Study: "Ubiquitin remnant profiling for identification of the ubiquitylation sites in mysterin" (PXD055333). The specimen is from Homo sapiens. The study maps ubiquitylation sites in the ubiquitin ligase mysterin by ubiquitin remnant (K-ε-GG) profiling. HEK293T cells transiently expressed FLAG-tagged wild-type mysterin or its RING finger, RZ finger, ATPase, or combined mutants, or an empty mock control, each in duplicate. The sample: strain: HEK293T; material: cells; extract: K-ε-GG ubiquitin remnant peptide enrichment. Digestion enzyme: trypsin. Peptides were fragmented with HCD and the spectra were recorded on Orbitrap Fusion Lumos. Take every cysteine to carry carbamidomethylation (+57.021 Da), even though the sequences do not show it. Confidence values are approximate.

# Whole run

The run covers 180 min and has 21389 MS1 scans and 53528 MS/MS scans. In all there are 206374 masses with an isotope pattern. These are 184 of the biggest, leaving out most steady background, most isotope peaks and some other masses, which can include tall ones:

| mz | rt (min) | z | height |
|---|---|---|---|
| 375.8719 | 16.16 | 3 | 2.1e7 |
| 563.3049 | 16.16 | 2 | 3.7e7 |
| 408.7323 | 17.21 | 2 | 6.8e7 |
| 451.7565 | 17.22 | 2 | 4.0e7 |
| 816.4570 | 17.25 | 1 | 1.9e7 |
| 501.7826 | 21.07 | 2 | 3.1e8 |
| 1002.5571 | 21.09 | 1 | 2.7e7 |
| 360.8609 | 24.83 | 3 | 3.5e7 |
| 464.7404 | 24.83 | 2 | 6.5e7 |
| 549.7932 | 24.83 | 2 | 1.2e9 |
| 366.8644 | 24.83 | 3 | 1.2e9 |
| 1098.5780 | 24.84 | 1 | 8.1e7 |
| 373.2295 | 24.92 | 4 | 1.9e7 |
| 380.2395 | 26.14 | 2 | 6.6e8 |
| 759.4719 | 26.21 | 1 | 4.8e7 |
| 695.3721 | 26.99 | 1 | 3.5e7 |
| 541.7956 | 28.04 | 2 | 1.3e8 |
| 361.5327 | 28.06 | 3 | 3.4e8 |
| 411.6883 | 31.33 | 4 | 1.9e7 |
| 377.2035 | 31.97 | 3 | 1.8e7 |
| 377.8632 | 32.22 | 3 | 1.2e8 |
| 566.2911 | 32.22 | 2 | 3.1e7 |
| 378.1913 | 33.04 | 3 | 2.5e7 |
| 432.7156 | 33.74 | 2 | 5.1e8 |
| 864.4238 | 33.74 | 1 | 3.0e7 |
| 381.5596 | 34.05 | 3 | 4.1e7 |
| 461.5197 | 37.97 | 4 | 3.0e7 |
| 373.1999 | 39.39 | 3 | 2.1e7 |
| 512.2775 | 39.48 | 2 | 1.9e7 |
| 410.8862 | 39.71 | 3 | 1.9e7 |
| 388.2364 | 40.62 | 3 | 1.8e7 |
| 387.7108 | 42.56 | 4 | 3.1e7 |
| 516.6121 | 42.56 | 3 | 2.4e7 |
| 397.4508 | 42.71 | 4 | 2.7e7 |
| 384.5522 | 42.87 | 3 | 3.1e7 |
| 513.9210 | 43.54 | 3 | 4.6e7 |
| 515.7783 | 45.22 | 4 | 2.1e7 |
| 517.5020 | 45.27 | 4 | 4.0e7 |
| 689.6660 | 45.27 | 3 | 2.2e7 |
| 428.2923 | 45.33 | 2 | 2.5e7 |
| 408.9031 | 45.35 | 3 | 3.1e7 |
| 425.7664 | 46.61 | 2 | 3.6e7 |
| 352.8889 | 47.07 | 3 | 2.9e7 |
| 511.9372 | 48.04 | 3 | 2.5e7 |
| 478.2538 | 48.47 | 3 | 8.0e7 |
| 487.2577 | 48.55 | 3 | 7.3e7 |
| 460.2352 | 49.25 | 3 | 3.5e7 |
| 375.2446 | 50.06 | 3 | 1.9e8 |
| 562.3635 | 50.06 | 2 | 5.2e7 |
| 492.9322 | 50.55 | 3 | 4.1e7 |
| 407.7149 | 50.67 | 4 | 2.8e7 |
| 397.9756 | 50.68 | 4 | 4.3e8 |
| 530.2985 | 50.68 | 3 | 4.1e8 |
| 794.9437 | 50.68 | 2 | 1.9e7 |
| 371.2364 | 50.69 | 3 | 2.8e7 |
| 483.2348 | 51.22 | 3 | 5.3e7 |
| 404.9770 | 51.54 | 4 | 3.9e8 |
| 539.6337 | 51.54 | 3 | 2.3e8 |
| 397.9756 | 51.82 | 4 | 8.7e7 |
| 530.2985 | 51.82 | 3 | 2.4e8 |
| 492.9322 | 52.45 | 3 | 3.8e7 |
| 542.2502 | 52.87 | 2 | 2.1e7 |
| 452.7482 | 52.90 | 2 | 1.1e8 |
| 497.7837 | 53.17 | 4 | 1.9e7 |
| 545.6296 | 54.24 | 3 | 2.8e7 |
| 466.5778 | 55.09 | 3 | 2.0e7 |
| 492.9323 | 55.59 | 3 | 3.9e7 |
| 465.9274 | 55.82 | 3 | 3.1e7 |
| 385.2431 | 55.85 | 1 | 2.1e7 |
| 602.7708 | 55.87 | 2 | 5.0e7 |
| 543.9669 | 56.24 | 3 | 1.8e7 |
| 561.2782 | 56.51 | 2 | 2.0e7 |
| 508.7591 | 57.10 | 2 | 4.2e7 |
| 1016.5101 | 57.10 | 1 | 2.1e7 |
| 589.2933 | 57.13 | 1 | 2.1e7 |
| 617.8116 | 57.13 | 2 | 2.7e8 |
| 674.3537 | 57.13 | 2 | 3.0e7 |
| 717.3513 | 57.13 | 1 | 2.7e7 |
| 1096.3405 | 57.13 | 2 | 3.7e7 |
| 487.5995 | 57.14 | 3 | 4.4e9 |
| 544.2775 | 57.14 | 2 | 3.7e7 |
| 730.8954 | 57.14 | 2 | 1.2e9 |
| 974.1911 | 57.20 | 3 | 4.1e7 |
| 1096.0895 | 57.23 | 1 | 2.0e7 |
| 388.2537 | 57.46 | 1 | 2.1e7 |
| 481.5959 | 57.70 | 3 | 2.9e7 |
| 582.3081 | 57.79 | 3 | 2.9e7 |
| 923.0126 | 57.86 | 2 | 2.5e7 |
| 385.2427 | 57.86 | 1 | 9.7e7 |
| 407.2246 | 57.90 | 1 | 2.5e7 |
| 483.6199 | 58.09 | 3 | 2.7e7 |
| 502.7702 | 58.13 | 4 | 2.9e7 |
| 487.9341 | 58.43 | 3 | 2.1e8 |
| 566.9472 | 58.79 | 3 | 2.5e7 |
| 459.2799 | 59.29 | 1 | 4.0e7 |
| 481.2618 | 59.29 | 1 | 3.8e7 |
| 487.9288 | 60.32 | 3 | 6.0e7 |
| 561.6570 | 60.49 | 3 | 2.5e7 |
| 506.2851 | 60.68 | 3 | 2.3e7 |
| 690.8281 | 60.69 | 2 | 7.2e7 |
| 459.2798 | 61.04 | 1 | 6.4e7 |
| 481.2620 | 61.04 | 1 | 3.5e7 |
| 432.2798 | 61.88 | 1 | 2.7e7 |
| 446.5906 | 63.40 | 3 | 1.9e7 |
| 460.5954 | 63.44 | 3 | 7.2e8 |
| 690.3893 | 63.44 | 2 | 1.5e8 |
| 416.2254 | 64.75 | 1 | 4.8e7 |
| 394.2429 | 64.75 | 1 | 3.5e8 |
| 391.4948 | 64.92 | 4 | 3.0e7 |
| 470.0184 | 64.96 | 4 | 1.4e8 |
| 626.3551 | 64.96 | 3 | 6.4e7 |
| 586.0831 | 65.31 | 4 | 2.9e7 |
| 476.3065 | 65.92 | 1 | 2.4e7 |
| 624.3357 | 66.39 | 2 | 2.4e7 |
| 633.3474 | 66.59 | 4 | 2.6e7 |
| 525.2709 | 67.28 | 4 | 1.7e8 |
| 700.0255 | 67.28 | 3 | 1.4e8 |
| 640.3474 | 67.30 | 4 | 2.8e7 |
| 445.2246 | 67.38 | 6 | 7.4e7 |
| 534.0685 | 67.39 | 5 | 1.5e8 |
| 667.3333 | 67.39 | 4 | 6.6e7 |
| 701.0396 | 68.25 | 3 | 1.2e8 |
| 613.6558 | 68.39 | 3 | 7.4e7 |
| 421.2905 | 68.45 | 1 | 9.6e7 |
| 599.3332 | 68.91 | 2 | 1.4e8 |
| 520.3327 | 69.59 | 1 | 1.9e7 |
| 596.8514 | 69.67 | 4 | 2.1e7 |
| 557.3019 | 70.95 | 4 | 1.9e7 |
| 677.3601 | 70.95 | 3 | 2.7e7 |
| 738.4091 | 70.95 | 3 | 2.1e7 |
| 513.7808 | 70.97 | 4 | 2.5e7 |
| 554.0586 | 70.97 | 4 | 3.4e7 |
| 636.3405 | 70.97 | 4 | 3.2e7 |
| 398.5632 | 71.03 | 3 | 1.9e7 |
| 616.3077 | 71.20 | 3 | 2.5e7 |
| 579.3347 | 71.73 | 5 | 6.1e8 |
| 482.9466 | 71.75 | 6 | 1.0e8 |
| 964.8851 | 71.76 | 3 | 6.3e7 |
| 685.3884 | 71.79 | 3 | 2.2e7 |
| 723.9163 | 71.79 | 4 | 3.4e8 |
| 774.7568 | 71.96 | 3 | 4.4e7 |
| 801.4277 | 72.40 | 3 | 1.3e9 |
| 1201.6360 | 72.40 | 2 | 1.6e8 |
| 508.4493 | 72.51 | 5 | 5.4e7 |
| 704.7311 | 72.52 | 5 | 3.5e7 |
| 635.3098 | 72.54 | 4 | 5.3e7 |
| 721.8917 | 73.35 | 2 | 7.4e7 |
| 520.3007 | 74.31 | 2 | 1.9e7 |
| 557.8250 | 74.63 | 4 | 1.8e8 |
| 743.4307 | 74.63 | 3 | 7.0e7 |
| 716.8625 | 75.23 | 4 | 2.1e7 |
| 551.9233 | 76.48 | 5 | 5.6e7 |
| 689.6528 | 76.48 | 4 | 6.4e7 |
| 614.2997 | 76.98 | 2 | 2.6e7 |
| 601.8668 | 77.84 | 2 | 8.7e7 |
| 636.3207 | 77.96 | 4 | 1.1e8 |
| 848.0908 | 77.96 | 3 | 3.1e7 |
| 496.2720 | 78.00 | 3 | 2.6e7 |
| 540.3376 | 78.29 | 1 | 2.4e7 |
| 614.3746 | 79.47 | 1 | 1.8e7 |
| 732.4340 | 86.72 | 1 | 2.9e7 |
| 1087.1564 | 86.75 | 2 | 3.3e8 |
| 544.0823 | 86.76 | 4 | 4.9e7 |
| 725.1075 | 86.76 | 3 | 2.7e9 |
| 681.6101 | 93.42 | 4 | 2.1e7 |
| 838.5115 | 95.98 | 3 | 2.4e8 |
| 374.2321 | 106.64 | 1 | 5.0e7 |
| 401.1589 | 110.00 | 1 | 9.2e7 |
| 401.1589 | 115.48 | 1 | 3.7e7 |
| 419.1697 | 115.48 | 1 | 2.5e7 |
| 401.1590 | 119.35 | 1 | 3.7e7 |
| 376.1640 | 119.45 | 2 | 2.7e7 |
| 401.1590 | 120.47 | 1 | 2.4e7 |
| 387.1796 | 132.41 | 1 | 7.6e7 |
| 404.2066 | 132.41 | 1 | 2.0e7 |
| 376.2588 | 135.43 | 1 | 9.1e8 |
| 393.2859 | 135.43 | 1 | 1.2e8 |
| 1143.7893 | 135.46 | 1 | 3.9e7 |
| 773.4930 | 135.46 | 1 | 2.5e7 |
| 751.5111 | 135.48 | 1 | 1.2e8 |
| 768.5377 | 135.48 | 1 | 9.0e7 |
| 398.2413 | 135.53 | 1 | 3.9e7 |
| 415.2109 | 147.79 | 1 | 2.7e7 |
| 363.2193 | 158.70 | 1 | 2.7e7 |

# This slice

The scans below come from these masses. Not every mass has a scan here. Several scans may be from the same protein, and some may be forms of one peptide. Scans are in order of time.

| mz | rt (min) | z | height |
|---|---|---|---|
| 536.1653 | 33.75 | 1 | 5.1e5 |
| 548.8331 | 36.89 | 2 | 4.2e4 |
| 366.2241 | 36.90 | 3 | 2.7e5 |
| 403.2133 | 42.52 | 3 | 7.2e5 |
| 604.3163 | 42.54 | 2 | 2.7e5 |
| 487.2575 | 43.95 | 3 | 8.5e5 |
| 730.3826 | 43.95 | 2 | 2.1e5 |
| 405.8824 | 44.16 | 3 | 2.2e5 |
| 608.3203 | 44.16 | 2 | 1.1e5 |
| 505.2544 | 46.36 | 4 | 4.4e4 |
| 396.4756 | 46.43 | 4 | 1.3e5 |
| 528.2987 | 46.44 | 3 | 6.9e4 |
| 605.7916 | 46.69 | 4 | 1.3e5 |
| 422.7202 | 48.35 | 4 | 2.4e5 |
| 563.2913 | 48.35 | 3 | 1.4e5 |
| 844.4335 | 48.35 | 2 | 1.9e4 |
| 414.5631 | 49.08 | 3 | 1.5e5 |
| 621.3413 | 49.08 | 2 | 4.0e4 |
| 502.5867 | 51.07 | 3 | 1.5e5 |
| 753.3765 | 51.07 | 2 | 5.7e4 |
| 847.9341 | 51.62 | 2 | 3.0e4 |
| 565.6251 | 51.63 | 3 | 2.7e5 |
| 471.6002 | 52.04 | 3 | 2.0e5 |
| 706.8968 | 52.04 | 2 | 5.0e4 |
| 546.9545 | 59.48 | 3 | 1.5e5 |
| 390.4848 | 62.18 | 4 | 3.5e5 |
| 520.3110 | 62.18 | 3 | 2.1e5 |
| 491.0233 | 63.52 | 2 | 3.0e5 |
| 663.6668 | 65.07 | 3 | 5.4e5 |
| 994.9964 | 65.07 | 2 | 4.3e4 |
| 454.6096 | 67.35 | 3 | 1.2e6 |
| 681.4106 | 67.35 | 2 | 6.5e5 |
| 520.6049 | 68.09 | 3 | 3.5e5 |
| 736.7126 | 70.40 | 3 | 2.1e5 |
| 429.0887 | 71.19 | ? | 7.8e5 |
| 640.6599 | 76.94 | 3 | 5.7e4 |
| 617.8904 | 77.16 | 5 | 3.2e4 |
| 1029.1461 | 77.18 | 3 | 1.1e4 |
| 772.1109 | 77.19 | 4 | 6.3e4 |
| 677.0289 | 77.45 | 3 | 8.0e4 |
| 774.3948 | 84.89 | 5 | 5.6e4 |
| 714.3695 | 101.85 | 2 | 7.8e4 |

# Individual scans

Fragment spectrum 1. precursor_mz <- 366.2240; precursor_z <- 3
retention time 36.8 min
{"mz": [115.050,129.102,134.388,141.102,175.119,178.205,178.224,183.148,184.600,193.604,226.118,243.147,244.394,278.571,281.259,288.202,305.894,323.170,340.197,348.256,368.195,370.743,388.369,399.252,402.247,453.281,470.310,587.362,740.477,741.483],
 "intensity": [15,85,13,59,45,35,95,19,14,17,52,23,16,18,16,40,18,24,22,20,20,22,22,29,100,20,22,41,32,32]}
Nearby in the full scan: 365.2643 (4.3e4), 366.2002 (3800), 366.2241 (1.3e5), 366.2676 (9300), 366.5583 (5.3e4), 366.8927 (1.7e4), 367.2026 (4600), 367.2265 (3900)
Peptide candidates:
- KNPLK(gg)NLR (0.99)
Ion assignments: 175.119 -> y1, 226.118 -> b2-NH3, 243.147 -> b2, 288.202 -> y2, 323.170 -> b3-NH3, 340.197 -> b3, 402.247 -> y3, 453.281 -> b4

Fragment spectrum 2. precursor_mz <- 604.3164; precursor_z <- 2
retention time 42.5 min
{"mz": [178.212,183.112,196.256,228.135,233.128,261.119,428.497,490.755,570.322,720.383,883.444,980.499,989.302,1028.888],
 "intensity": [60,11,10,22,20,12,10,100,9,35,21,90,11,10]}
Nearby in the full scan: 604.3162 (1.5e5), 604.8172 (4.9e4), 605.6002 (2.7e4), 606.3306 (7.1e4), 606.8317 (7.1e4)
Peptide candidates:
- LNPYAK(gg)TMR (0.90)
Ion assignments: 228.135 -> b2, 490.755 -> y7++, 720.383 -> y5, 883.444 -> y6, 980.499 -> y7

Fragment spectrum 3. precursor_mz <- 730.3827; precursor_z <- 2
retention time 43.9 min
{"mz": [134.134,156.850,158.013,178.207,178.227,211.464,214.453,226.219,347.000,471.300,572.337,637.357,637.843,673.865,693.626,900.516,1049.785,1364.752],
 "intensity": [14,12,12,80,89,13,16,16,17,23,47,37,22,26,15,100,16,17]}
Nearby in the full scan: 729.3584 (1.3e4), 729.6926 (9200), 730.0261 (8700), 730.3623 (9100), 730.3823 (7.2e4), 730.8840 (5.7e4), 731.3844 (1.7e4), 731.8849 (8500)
Peptide candidates:
- GEMK(gg)GSAITGPVAK (0.90)
Ion assignments: 471.300 -> y5, 572.337 -> y6, 637.357 -> y12++, 900.516 -> y10

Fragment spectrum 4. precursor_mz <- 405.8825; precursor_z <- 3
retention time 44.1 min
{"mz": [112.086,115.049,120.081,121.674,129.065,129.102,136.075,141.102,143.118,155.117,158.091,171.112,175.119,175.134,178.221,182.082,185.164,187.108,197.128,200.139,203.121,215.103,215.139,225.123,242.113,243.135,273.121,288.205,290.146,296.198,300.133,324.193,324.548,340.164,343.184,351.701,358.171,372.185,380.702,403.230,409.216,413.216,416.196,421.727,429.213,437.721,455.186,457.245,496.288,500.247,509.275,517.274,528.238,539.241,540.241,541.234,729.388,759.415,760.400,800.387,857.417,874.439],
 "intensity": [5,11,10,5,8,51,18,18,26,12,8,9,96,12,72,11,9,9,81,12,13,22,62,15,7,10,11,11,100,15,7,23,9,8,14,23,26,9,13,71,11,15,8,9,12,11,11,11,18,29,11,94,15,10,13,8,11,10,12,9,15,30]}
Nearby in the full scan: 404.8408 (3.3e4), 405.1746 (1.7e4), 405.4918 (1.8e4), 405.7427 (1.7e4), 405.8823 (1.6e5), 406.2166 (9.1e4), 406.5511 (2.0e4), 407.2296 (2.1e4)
Peptide candidates:
- ELVDK(gg)NIDR (0.99)
Ion assignments: 112.086 -> imm(R-NH3), 158.091 -> y1-NH3, 175.119 -> y1, 187.108 -> int(VD-CO), 215.103 -> int(VD), 215.139 -> a2, 225.123 -> b2-H2O, 243.135 -> b2, 273.121 -> y2-NH3, 290.146 -> y2, 324.193 -> b3-H2O, 358.171 -> int(DK(gg)), 403.230 -> y3, 429.213 -> y6-NH3++, 437.721 -> y6++, 457.245 -> int(VDK(gg)), 500.247 -> y4-NH3, 517.274 -> y4, 759.415 -> y5, 857.417 -> y6-NH3, 874.439 -> y6

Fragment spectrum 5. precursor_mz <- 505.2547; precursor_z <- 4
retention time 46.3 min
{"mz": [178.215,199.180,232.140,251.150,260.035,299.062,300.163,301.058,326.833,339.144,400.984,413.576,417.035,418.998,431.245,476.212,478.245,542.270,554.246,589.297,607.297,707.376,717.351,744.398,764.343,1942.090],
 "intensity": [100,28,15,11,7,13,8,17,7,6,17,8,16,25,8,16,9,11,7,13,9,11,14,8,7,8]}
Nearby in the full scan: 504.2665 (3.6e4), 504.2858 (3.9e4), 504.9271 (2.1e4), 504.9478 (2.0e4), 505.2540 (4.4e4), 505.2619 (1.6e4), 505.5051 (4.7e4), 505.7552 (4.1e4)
Peptide candidates:
- HLYQIEKPCK(gg)EAMTR (0.70)
- HLYQIEK(gg)PCKEAMTR (0.20)
Ion assignments (best match): 251.150 -> b2, 478.245 -> y4, 542.270 -> b4, 607.297 -> y5

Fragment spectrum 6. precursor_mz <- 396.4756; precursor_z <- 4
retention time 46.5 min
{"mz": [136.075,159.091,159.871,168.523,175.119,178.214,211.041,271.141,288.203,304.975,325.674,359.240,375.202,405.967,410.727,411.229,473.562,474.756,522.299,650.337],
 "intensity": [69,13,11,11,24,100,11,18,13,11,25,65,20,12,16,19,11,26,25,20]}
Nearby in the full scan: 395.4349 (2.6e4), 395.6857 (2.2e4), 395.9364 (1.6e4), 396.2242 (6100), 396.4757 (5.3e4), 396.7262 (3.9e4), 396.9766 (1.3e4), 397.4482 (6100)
Peptide candidates:
- VK(gg)GGGHVAQIYAIR (0.99)
Ion assignments: 136.075 -> imm(Y), 175.119 -> y1, 288.203 -> y2, 325.674 -> b6++, 359.240 -> y3, 375.202 -> b7++, 410.727 -> b8++, 474.756 -> b9++, 522.299 -> y4, 650.337 -> b6

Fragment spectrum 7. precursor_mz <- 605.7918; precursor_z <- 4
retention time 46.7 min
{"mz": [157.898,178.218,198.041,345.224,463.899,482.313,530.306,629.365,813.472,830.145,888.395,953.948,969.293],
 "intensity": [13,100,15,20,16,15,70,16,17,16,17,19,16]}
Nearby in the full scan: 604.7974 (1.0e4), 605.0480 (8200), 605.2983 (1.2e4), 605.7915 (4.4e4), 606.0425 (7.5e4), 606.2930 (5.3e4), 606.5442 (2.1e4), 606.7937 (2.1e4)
Peptide candidates:
- IGNTEDGAPHK(gg)EDEPSVGQVAR (0.60)
- another sequence or form (0.40)
Ion assignments: 345.224 -> y3, 530.306 -> y5, 629.365 -> y6, 813.472 -> y8

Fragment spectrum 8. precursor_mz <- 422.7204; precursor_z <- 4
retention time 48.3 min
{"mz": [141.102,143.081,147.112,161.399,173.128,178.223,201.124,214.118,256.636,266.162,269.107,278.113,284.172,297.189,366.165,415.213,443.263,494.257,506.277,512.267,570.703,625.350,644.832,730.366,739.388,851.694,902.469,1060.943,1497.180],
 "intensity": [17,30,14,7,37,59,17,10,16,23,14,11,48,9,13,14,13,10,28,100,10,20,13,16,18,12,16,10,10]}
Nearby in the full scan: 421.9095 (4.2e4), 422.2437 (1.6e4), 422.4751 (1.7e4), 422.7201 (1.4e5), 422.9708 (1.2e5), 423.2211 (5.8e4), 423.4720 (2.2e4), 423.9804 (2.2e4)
Peptide candidates:
- AASLK(gg)SNYNLPMHK (0.99)
Ion assignments: 143.081 -> b2, 147.112 -> y1, 173.128 -> int(SL-CO), 201.124 -> int(SL), 256.636 -> y4++, 266.162 -> y2-H2O, 269.107 -> int(MH), 278.113 -> int(NY), 284.172 -> y2, 415.213 -> y3, 443.263 -> int(SLK(gg)), 494.257 -> y4-H2O, 512.267 -> y4, 625.350 -> y5, 739.388 -> y6, 902.469 -> y7

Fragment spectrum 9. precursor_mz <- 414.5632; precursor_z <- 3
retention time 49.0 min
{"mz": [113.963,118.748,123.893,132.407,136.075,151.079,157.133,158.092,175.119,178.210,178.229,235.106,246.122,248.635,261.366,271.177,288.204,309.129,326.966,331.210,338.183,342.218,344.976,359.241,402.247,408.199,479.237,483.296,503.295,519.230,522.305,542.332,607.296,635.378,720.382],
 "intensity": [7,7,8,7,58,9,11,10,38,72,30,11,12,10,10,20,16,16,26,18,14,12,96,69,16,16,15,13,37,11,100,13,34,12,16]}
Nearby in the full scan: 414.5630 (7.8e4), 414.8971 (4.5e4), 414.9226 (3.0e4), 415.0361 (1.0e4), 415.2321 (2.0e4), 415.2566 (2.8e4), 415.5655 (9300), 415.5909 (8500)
Relative to scan 6, the neutral mass is about 341.21 Da lighter. The peaks in common include that scan's y1, y2, y3 and y4. Shifted by that mass: scan 6's b6 to 309.129 (b4 here).
Peptide candidates:
- GGGHVAQIYAIR (0.99)
Ion assignments: 136.075 -> imm(Y), 158.092 -> y1-NH3, 175.119 -> y1, 235.106 -> int(YA), 271.177 -> y2-NH3, 288.204 -> y2, 309.129 -> b4, 342.218 -> y3-NH3, 359.241 -> y3, 408.199 -> b5, 479.237 -> b6, 522.305 -> y4, 607.296 -> b7, 720.382 -> b8

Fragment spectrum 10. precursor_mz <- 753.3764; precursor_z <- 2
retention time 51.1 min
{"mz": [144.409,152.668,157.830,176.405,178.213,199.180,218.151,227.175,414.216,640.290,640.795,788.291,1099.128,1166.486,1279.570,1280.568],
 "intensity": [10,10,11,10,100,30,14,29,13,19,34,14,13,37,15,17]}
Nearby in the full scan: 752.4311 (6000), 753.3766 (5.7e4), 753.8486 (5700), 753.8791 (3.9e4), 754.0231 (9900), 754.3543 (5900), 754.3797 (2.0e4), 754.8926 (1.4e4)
Peptide candidates:
- LLLGNK(gg)CDMEAK (0.85)
- another sequence or form (0.15)
Ion assignments: 199.180 -> a2, 218.151 -> y2, 227.175 -> b2, 640.290 -> y10++, 1166.486 -> y9, 1279.570 -> y10, 1280.568 -> y10 13C

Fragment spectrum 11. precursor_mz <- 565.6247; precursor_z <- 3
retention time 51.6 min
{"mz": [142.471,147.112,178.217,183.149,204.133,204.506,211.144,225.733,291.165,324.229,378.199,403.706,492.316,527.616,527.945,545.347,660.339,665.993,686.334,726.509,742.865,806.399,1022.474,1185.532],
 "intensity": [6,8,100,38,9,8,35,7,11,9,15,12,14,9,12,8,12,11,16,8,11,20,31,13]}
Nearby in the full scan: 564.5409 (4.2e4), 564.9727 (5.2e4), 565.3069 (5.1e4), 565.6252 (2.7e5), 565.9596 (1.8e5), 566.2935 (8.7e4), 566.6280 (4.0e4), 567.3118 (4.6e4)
Peptide candidates:
- PLISVYSEK(gg)GESSGK (0.99)
Ion assignments: 147.112 -> y1, 183.149 -> a2, 204.133 -> y2, 211.144 -> b2, 291.165 -> y3, 324.229 -> b3, 378.199 -> y4, 403.706 -> y7++, 492.316 -> b5-H2O, 686.334 -> y12++, 742.865 -> y13++, 806.399 -> y7, 1022.474 -> y9, 1185.532 -> y10

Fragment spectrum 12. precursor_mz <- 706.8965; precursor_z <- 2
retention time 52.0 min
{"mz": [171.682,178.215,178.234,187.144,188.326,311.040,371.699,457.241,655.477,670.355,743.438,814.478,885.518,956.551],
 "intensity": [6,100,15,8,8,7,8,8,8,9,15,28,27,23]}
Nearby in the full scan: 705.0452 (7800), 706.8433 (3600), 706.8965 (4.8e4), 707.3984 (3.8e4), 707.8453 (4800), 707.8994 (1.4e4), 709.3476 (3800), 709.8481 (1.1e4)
Peptide candidates:
- VDK(gg)AAAAAAALQAK (0.90)
Ion assignments: 457.241 -> b3, 670.355 -> b6, 743.438 -> y8, 814.478 -> y9, 885.518 -> y10, 956.551 -> y11

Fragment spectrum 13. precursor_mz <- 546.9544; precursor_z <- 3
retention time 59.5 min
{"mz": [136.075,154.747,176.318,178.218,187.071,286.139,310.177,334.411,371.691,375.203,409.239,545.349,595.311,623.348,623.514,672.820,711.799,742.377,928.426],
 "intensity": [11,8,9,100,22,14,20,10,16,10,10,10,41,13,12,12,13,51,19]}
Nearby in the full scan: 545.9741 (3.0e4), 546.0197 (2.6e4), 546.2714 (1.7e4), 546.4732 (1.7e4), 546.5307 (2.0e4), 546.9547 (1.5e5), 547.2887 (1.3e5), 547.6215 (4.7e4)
Peptide candidates:
- QK(gg)VIGAGEFGEVYK (0.90)
Ion assignments: 136.075 -> imm(Y), 187.071 -> int(GE), 286.139 -> int(GEV), 310.177 -> y2, 371.691 -> y6++, 409.239 -> y3, 595.311 -> y5, 623.348 -> b5-NH3, 742.377 -> y6, 928.426 -> y8

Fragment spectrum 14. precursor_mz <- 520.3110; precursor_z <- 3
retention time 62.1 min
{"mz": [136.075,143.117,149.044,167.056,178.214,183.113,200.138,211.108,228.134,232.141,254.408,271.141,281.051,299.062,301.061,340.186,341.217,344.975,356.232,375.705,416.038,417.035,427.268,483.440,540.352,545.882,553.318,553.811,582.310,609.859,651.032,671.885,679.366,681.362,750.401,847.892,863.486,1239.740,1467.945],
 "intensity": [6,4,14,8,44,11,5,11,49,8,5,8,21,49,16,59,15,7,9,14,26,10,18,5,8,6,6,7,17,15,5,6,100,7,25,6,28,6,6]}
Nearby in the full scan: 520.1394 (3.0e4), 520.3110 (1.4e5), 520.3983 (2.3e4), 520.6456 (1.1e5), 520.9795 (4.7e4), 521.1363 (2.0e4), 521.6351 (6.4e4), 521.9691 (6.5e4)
Peptide candidates:
- LNILK(gg)LAPGGHVGR (0.99)
Ion assignments: 200.138 -> a2, 211.108 -> b2-NH3, 228.134 -> b2, 232.141 -> y2, 340.186 -> y7++, 341.217 -> b3, 356.232 -> int(LK(gg)), 375.705 -> y8++, 427.268 -> int(K(gg)LA), 540.352 -> int(LK(gg)LA), 553.318 -> y10++, 582.310 -> y6, 609.859 -> y11++, 679.366 -> y7, 750.401 -> y8, 863.486 -> y9

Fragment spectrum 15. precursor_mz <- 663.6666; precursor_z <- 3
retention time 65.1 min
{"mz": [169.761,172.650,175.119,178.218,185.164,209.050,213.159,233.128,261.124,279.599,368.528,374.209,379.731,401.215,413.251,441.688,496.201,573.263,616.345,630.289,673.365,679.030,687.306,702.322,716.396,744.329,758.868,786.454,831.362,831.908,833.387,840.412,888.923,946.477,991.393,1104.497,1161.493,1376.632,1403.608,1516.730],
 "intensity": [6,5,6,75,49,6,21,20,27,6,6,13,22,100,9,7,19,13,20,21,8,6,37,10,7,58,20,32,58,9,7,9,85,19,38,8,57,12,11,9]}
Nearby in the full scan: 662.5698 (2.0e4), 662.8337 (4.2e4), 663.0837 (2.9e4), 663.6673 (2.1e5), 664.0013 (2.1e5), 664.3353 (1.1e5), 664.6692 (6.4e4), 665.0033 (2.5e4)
Peptide candidates:
- VLPYLK(gg)GICSGGGGDPER (0.99)
Ion assignments: 175.119 -> y1, 185.164 -> a2, 213.159 -> b2, 233.128 -> int(PY-CO), 261.124 -> int(PY), 374.209 -> int(LPY), 401.215 -> y3, 413.251 -> int(LK(gg)G), 496.201 -> y10++, 573.263 -> y5, 616.345 -> int(PYLK(gg)), 630.289 -> y6, 673.365 -> int(PYLK(gg)G), 687.306 -> y7, 702.322 -> y13++, 744.329 -> y8, 758.868 -> y14++, 786.454 -> int(PYLK(gg)GI), 831.362 -> y9, 888.923 -> y16++, 991.393 -> y10, 1161.493 -> y12, 1516.730 -> y14

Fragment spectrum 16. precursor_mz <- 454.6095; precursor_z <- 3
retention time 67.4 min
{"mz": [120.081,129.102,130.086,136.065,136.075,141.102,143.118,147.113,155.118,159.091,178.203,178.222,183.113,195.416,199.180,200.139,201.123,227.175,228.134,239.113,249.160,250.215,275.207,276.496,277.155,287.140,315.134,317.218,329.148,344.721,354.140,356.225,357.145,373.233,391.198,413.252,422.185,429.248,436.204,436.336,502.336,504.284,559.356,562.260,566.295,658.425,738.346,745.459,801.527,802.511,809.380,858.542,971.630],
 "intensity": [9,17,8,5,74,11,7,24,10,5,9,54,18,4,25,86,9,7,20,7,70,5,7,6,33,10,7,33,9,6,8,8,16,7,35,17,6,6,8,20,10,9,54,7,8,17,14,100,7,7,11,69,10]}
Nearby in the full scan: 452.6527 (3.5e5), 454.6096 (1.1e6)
Peptide candidates:
- NLYIISVK(gg)GIK (0.99)
Ion assignments: 129.102 -> y1-H2O, 130.086 -> y1-NH3, 136.075 -> imm(Y), 147.113 -> y1, 183.113 -> int(IS-H2O), 199.180 -> int(II-CO), 200.139 -> a2, 201.123 -> int(IS), 227.175 -> int(II), 228.134 -> b2, 249.160 -> int(LY-CO), 277.155 -> int(LY), 317.218 -> y3, 373.233 -> y6++, 391.198 -> b3, 413.252 -> int(K(gg)GI), 429.248 -> int(SVK(gg)), 504.284 -> b4, 559.356 -> y4, 658.425 -> y5, 745.459 -> y6, 858.542 -> y7, 971.630 -> y8

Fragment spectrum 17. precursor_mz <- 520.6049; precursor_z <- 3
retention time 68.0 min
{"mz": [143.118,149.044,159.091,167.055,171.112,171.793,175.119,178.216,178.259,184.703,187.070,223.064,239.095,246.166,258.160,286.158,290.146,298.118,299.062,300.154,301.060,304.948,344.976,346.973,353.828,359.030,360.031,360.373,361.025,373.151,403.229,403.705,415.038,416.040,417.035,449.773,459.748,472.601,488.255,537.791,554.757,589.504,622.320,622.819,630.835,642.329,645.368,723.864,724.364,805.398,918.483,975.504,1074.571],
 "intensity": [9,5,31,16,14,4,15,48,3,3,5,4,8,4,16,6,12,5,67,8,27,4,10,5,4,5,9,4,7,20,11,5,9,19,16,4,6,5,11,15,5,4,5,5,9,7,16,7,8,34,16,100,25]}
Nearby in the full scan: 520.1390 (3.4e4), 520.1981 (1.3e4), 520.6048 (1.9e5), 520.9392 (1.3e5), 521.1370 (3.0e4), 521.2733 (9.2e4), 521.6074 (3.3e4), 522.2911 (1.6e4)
Peptide candidates:
- LGEWVGLCK(gg)IDR (0.99)
Ion assignments: 143.118 -> a2, 159.091 -> imm(W), 171.112 -> b2, 175.119 -> y1, 187.070 -> int(GE), 290.146 -> y2, 300.154 -> b3, 373.151 -> int(GEW), 403.229 -> y3, 459.748 -> y6++, 488.255 -> y7++, 537.791 -> y8++, 622.320 -> y9-NH3++, 622.819 -> y9-NH3++ 13C, 630.835 -> y9++, 642.329 -> b6, 645.368 -> y4, 723.864 -> y11++, 724.364 -> y11++ 13C, 805.398 -> y5, 918.483 -> y6, 975.504 -> y7, 1074.571 -> y8

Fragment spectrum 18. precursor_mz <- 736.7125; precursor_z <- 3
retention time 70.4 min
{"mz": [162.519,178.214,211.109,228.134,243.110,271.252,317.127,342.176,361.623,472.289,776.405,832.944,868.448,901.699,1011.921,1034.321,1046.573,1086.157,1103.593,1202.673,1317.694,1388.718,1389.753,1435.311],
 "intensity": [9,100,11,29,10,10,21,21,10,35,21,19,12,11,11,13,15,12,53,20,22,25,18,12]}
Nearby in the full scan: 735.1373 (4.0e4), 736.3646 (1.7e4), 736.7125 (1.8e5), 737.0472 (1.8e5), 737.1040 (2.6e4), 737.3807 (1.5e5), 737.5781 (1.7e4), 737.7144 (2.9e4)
Peptide candidates:
- VQNMALYADVGGK(gg)QFPVTR (0.99)
Ion assignments: 211.109 -> b2-NH3, 228.134 -> b2, 243.110 -> int(QN), 317.127 -> int(NMA), 342.176 -> b3, 472.289 -> y4, 776.405 -> y13++, 832.944 -> y14++, 868.448 -> y15++, 1046.573 -> y8, 1103.593 -> y9, 1202.673 -> y10, 1317.694 -> y11, 1388.718 -> y12

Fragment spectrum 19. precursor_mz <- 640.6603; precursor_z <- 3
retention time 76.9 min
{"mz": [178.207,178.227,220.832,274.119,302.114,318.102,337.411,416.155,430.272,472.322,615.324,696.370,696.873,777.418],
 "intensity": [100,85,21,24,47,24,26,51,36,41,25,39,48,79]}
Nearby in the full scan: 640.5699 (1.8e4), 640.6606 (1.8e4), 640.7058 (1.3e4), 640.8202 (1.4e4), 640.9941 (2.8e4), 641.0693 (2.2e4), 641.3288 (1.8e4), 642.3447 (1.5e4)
Peptide candidates:
- DWNIPFK(gg)QPSYPSVK (0.90)
Ion assignments: 274.119 -> a2, 302.114 -> b2, 416.155 -> b3, 430.272 -> y4, 615.324 -> int(PFK(gg)Q), 696.370 -> y11++, 696.873 -> y11++ 13C, 777.418 -> y7

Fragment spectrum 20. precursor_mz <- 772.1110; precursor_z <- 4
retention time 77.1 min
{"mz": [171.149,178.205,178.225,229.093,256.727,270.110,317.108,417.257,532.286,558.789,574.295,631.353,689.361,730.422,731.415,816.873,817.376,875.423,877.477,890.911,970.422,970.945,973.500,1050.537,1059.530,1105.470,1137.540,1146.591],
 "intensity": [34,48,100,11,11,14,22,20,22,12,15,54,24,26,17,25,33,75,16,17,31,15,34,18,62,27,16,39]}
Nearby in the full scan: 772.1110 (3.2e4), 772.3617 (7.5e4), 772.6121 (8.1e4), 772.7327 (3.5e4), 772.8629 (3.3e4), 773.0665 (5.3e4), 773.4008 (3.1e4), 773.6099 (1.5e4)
Peptide candidates:
- SNDLFPVHHLDNNEFCPGDFVVDK(gg)R (0.90)
Ion assignments: 270.110 -> int(PGD), 317.108 -> b3, 417.257 -> y2, 532.286 -> y3, 631.353 -> y4, 730.422 -> y5, 816.873 -> b14++, 817.376 -> b14++ 13C, 970.422 -> b16++, 1146.591 -> y9

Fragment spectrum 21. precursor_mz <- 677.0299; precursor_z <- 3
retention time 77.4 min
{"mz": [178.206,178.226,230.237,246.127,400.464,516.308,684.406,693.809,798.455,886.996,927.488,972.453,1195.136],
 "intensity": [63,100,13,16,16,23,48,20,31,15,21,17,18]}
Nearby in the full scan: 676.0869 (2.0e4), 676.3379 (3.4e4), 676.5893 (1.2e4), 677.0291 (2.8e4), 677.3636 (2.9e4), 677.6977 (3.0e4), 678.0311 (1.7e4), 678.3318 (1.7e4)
Peptide candidates:
- LGSFNLEK(gg)VENPAEVIR (0.90)
Ion assignments: 516.308 -> y4, 684.406 -> y6, 798.455 -> y7, 927.488 -> y8

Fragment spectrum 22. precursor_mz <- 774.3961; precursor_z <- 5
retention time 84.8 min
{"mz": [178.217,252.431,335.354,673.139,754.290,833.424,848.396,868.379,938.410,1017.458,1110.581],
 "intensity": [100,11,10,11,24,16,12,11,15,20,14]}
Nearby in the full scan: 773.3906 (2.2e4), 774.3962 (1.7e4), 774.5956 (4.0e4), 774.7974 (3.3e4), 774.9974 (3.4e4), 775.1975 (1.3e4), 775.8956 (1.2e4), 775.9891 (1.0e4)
Peptide candidates:
- APVSALPLAPNHLGGGAVVLGAESHASK(gg)DVAIDMMDSR (0.60)
- another sequence or form (0.40)
Ion assignments: 754.290 -> y6, 938.410 -> y8, 1017.458 -> y18++

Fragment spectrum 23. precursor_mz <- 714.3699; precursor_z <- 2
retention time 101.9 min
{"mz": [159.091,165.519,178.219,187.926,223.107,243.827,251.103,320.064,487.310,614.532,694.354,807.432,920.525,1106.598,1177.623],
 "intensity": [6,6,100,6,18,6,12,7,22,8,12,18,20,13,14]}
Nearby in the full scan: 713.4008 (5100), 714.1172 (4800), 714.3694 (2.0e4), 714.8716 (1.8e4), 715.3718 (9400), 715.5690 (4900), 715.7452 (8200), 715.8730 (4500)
Peptide candidates:
- SYAWLLSW(diox)LTR (0.85)
- another sequence or form (0.15)
Ion assignments: 159.091 -> imm(W), 223.107 -> a2, 251.103 -> b2, 694.354 -> y5, 807.432 -> y6, 920.525 -> y7, 1106.598 -> y8, 1177.623 -> y9

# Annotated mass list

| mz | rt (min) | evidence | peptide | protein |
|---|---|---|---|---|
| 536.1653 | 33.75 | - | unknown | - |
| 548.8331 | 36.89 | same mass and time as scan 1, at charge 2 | KNPLK(gg)NLR | RPL4 |
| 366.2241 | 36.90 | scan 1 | KNPLK(gg)NLR | RPL4 |
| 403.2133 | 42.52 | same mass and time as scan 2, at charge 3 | LNPYAK(gg)TMR | RPL4 |
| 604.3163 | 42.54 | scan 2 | LNPYAK(gg)TMR | RPL4 |
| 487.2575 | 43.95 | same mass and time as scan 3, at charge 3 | GEMK(gg)GSAITGPVAK | RPL23 |
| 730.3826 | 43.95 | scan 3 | GEMK(gg)GSAITGPVAK | RPL23 |
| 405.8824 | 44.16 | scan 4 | ELVDK(gg)NIDR | YIF1B |
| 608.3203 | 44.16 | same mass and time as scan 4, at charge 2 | ELVDK(gg)NIDR | YIF1B |
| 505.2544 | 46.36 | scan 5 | HLYQIEKPCK(gg)EAMTR (site uncertain) | PIK3C2A |
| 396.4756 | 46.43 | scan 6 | VK(gg)GGGHVAQIYAIR | RPS16 |
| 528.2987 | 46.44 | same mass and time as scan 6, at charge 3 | VK(gg)GGGHVAQIYAIR | RPS16 |
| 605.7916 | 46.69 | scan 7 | IGNTEDGAPHK(gg)EDEPSVGQVAR (uncertain) | UBE2O, if the peptide is right |
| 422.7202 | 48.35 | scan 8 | AASLK(gg)SNYNLPMHK | RPL4 |
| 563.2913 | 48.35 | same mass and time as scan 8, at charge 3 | AASLK(gg)SNYNLPMHK | RPL4 |
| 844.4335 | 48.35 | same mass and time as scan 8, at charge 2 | AASLK(gg)SNYNLPMHK | RPL4 |
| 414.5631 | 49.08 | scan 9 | GGGHVAQIYAIR | RPS16 |
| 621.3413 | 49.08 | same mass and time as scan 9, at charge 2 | GGGHVAQIYAIR | RPS16 |
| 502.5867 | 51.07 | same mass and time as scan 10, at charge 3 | LLLGNK(gg)CDMEAK | RAB13 |
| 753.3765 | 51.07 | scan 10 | LLLGNK(gg)CDMEAK | RAB13 |
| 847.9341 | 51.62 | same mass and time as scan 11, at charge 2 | PLISVYSEK(gg)GESSGK | RPL4 |
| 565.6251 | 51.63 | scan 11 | PLISVYSEK(gg)GESSGK | RPL4 |
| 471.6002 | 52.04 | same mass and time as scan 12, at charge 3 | VDK(gg)AAAAAAALQAK | RPL4 |
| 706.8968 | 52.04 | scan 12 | VDK(gg)AAAAAAALQAK | RPL4 |
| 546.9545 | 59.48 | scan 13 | QK(gg)VIGAGEFGEVYK | EPHA2 |
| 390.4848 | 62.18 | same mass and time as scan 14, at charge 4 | LNILK(gg)LAPGGHVGR | RPL4 |
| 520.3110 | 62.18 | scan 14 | LNILK(gg)LAPGGHVGR | RPL4 |
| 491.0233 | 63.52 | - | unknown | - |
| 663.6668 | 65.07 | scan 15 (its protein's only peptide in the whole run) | VLPYLK(gg)GICSGGGGDPER | TNFRSF10B (rests on one peptide) |
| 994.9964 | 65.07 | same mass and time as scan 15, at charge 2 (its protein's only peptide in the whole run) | VLPYLK(gg)GICSGGGGDPER | TNFRSF10B (rests on one peptide) |
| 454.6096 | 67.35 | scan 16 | NLYIISVK(gg)GIK | RPL23 |
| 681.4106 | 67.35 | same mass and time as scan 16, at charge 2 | NLYIISVK(gg)GIK | RPL23 |
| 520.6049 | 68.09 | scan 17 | LGEWVGLCK(gg)IDR | RPS12 |
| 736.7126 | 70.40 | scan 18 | VQNMALYADVGGK(gg)QFPVTR | SSR4 |
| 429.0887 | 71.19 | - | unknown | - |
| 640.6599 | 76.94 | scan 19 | DWNIPFK(gg)QPSYPSVK | NIFK |
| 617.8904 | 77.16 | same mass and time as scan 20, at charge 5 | SNDLFPVHHLDNNEFCPGDFVVDK(gg)R | UBE2O |
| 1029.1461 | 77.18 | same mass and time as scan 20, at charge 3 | SNDLFPVHHLDNNEFCPGDFVVDK(gg)R | UBE2O |
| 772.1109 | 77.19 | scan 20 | SNDLFPVHHLDNNEFCPGDFVVDK(gg)R | UBE2O |
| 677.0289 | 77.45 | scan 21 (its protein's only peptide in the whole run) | LGSFNLEK(gg)VENPAEVIR | XRCC4 (rests on one peptide) |
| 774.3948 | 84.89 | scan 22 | APVSALPLAPNHLGGGAVVLGAESHASK(gg)DVAIDMMDSR (uncertain) | STX5, if the peptide is right |
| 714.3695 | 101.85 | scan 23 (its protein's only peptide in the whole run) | SYAWLLSW(diox)LTR | BCS1L (rests on one peptide) |

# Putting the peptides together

- Scans 1, 2, 8, 11, 12 and 14: 6 peptides of Large ribosomal subunit protein uL4 (RPL4, P36578). These scans cover residues 6-20, 235-248, 270-283, 316-323, 328-336 and 351-364 of its 427 residues.
- Scans 3 and 16: 2 peptides of Large ribosomal subunit protein uL14 (RPL23, P62829). These scans cover residues 36-46 and 110-123 of its 140 residues.
- Scans 6 and 9: 2 peptides of Small ribosomal subunit protein uS9 (RPS16, P62249). These scans cover residues 72-85 of its 146 residues.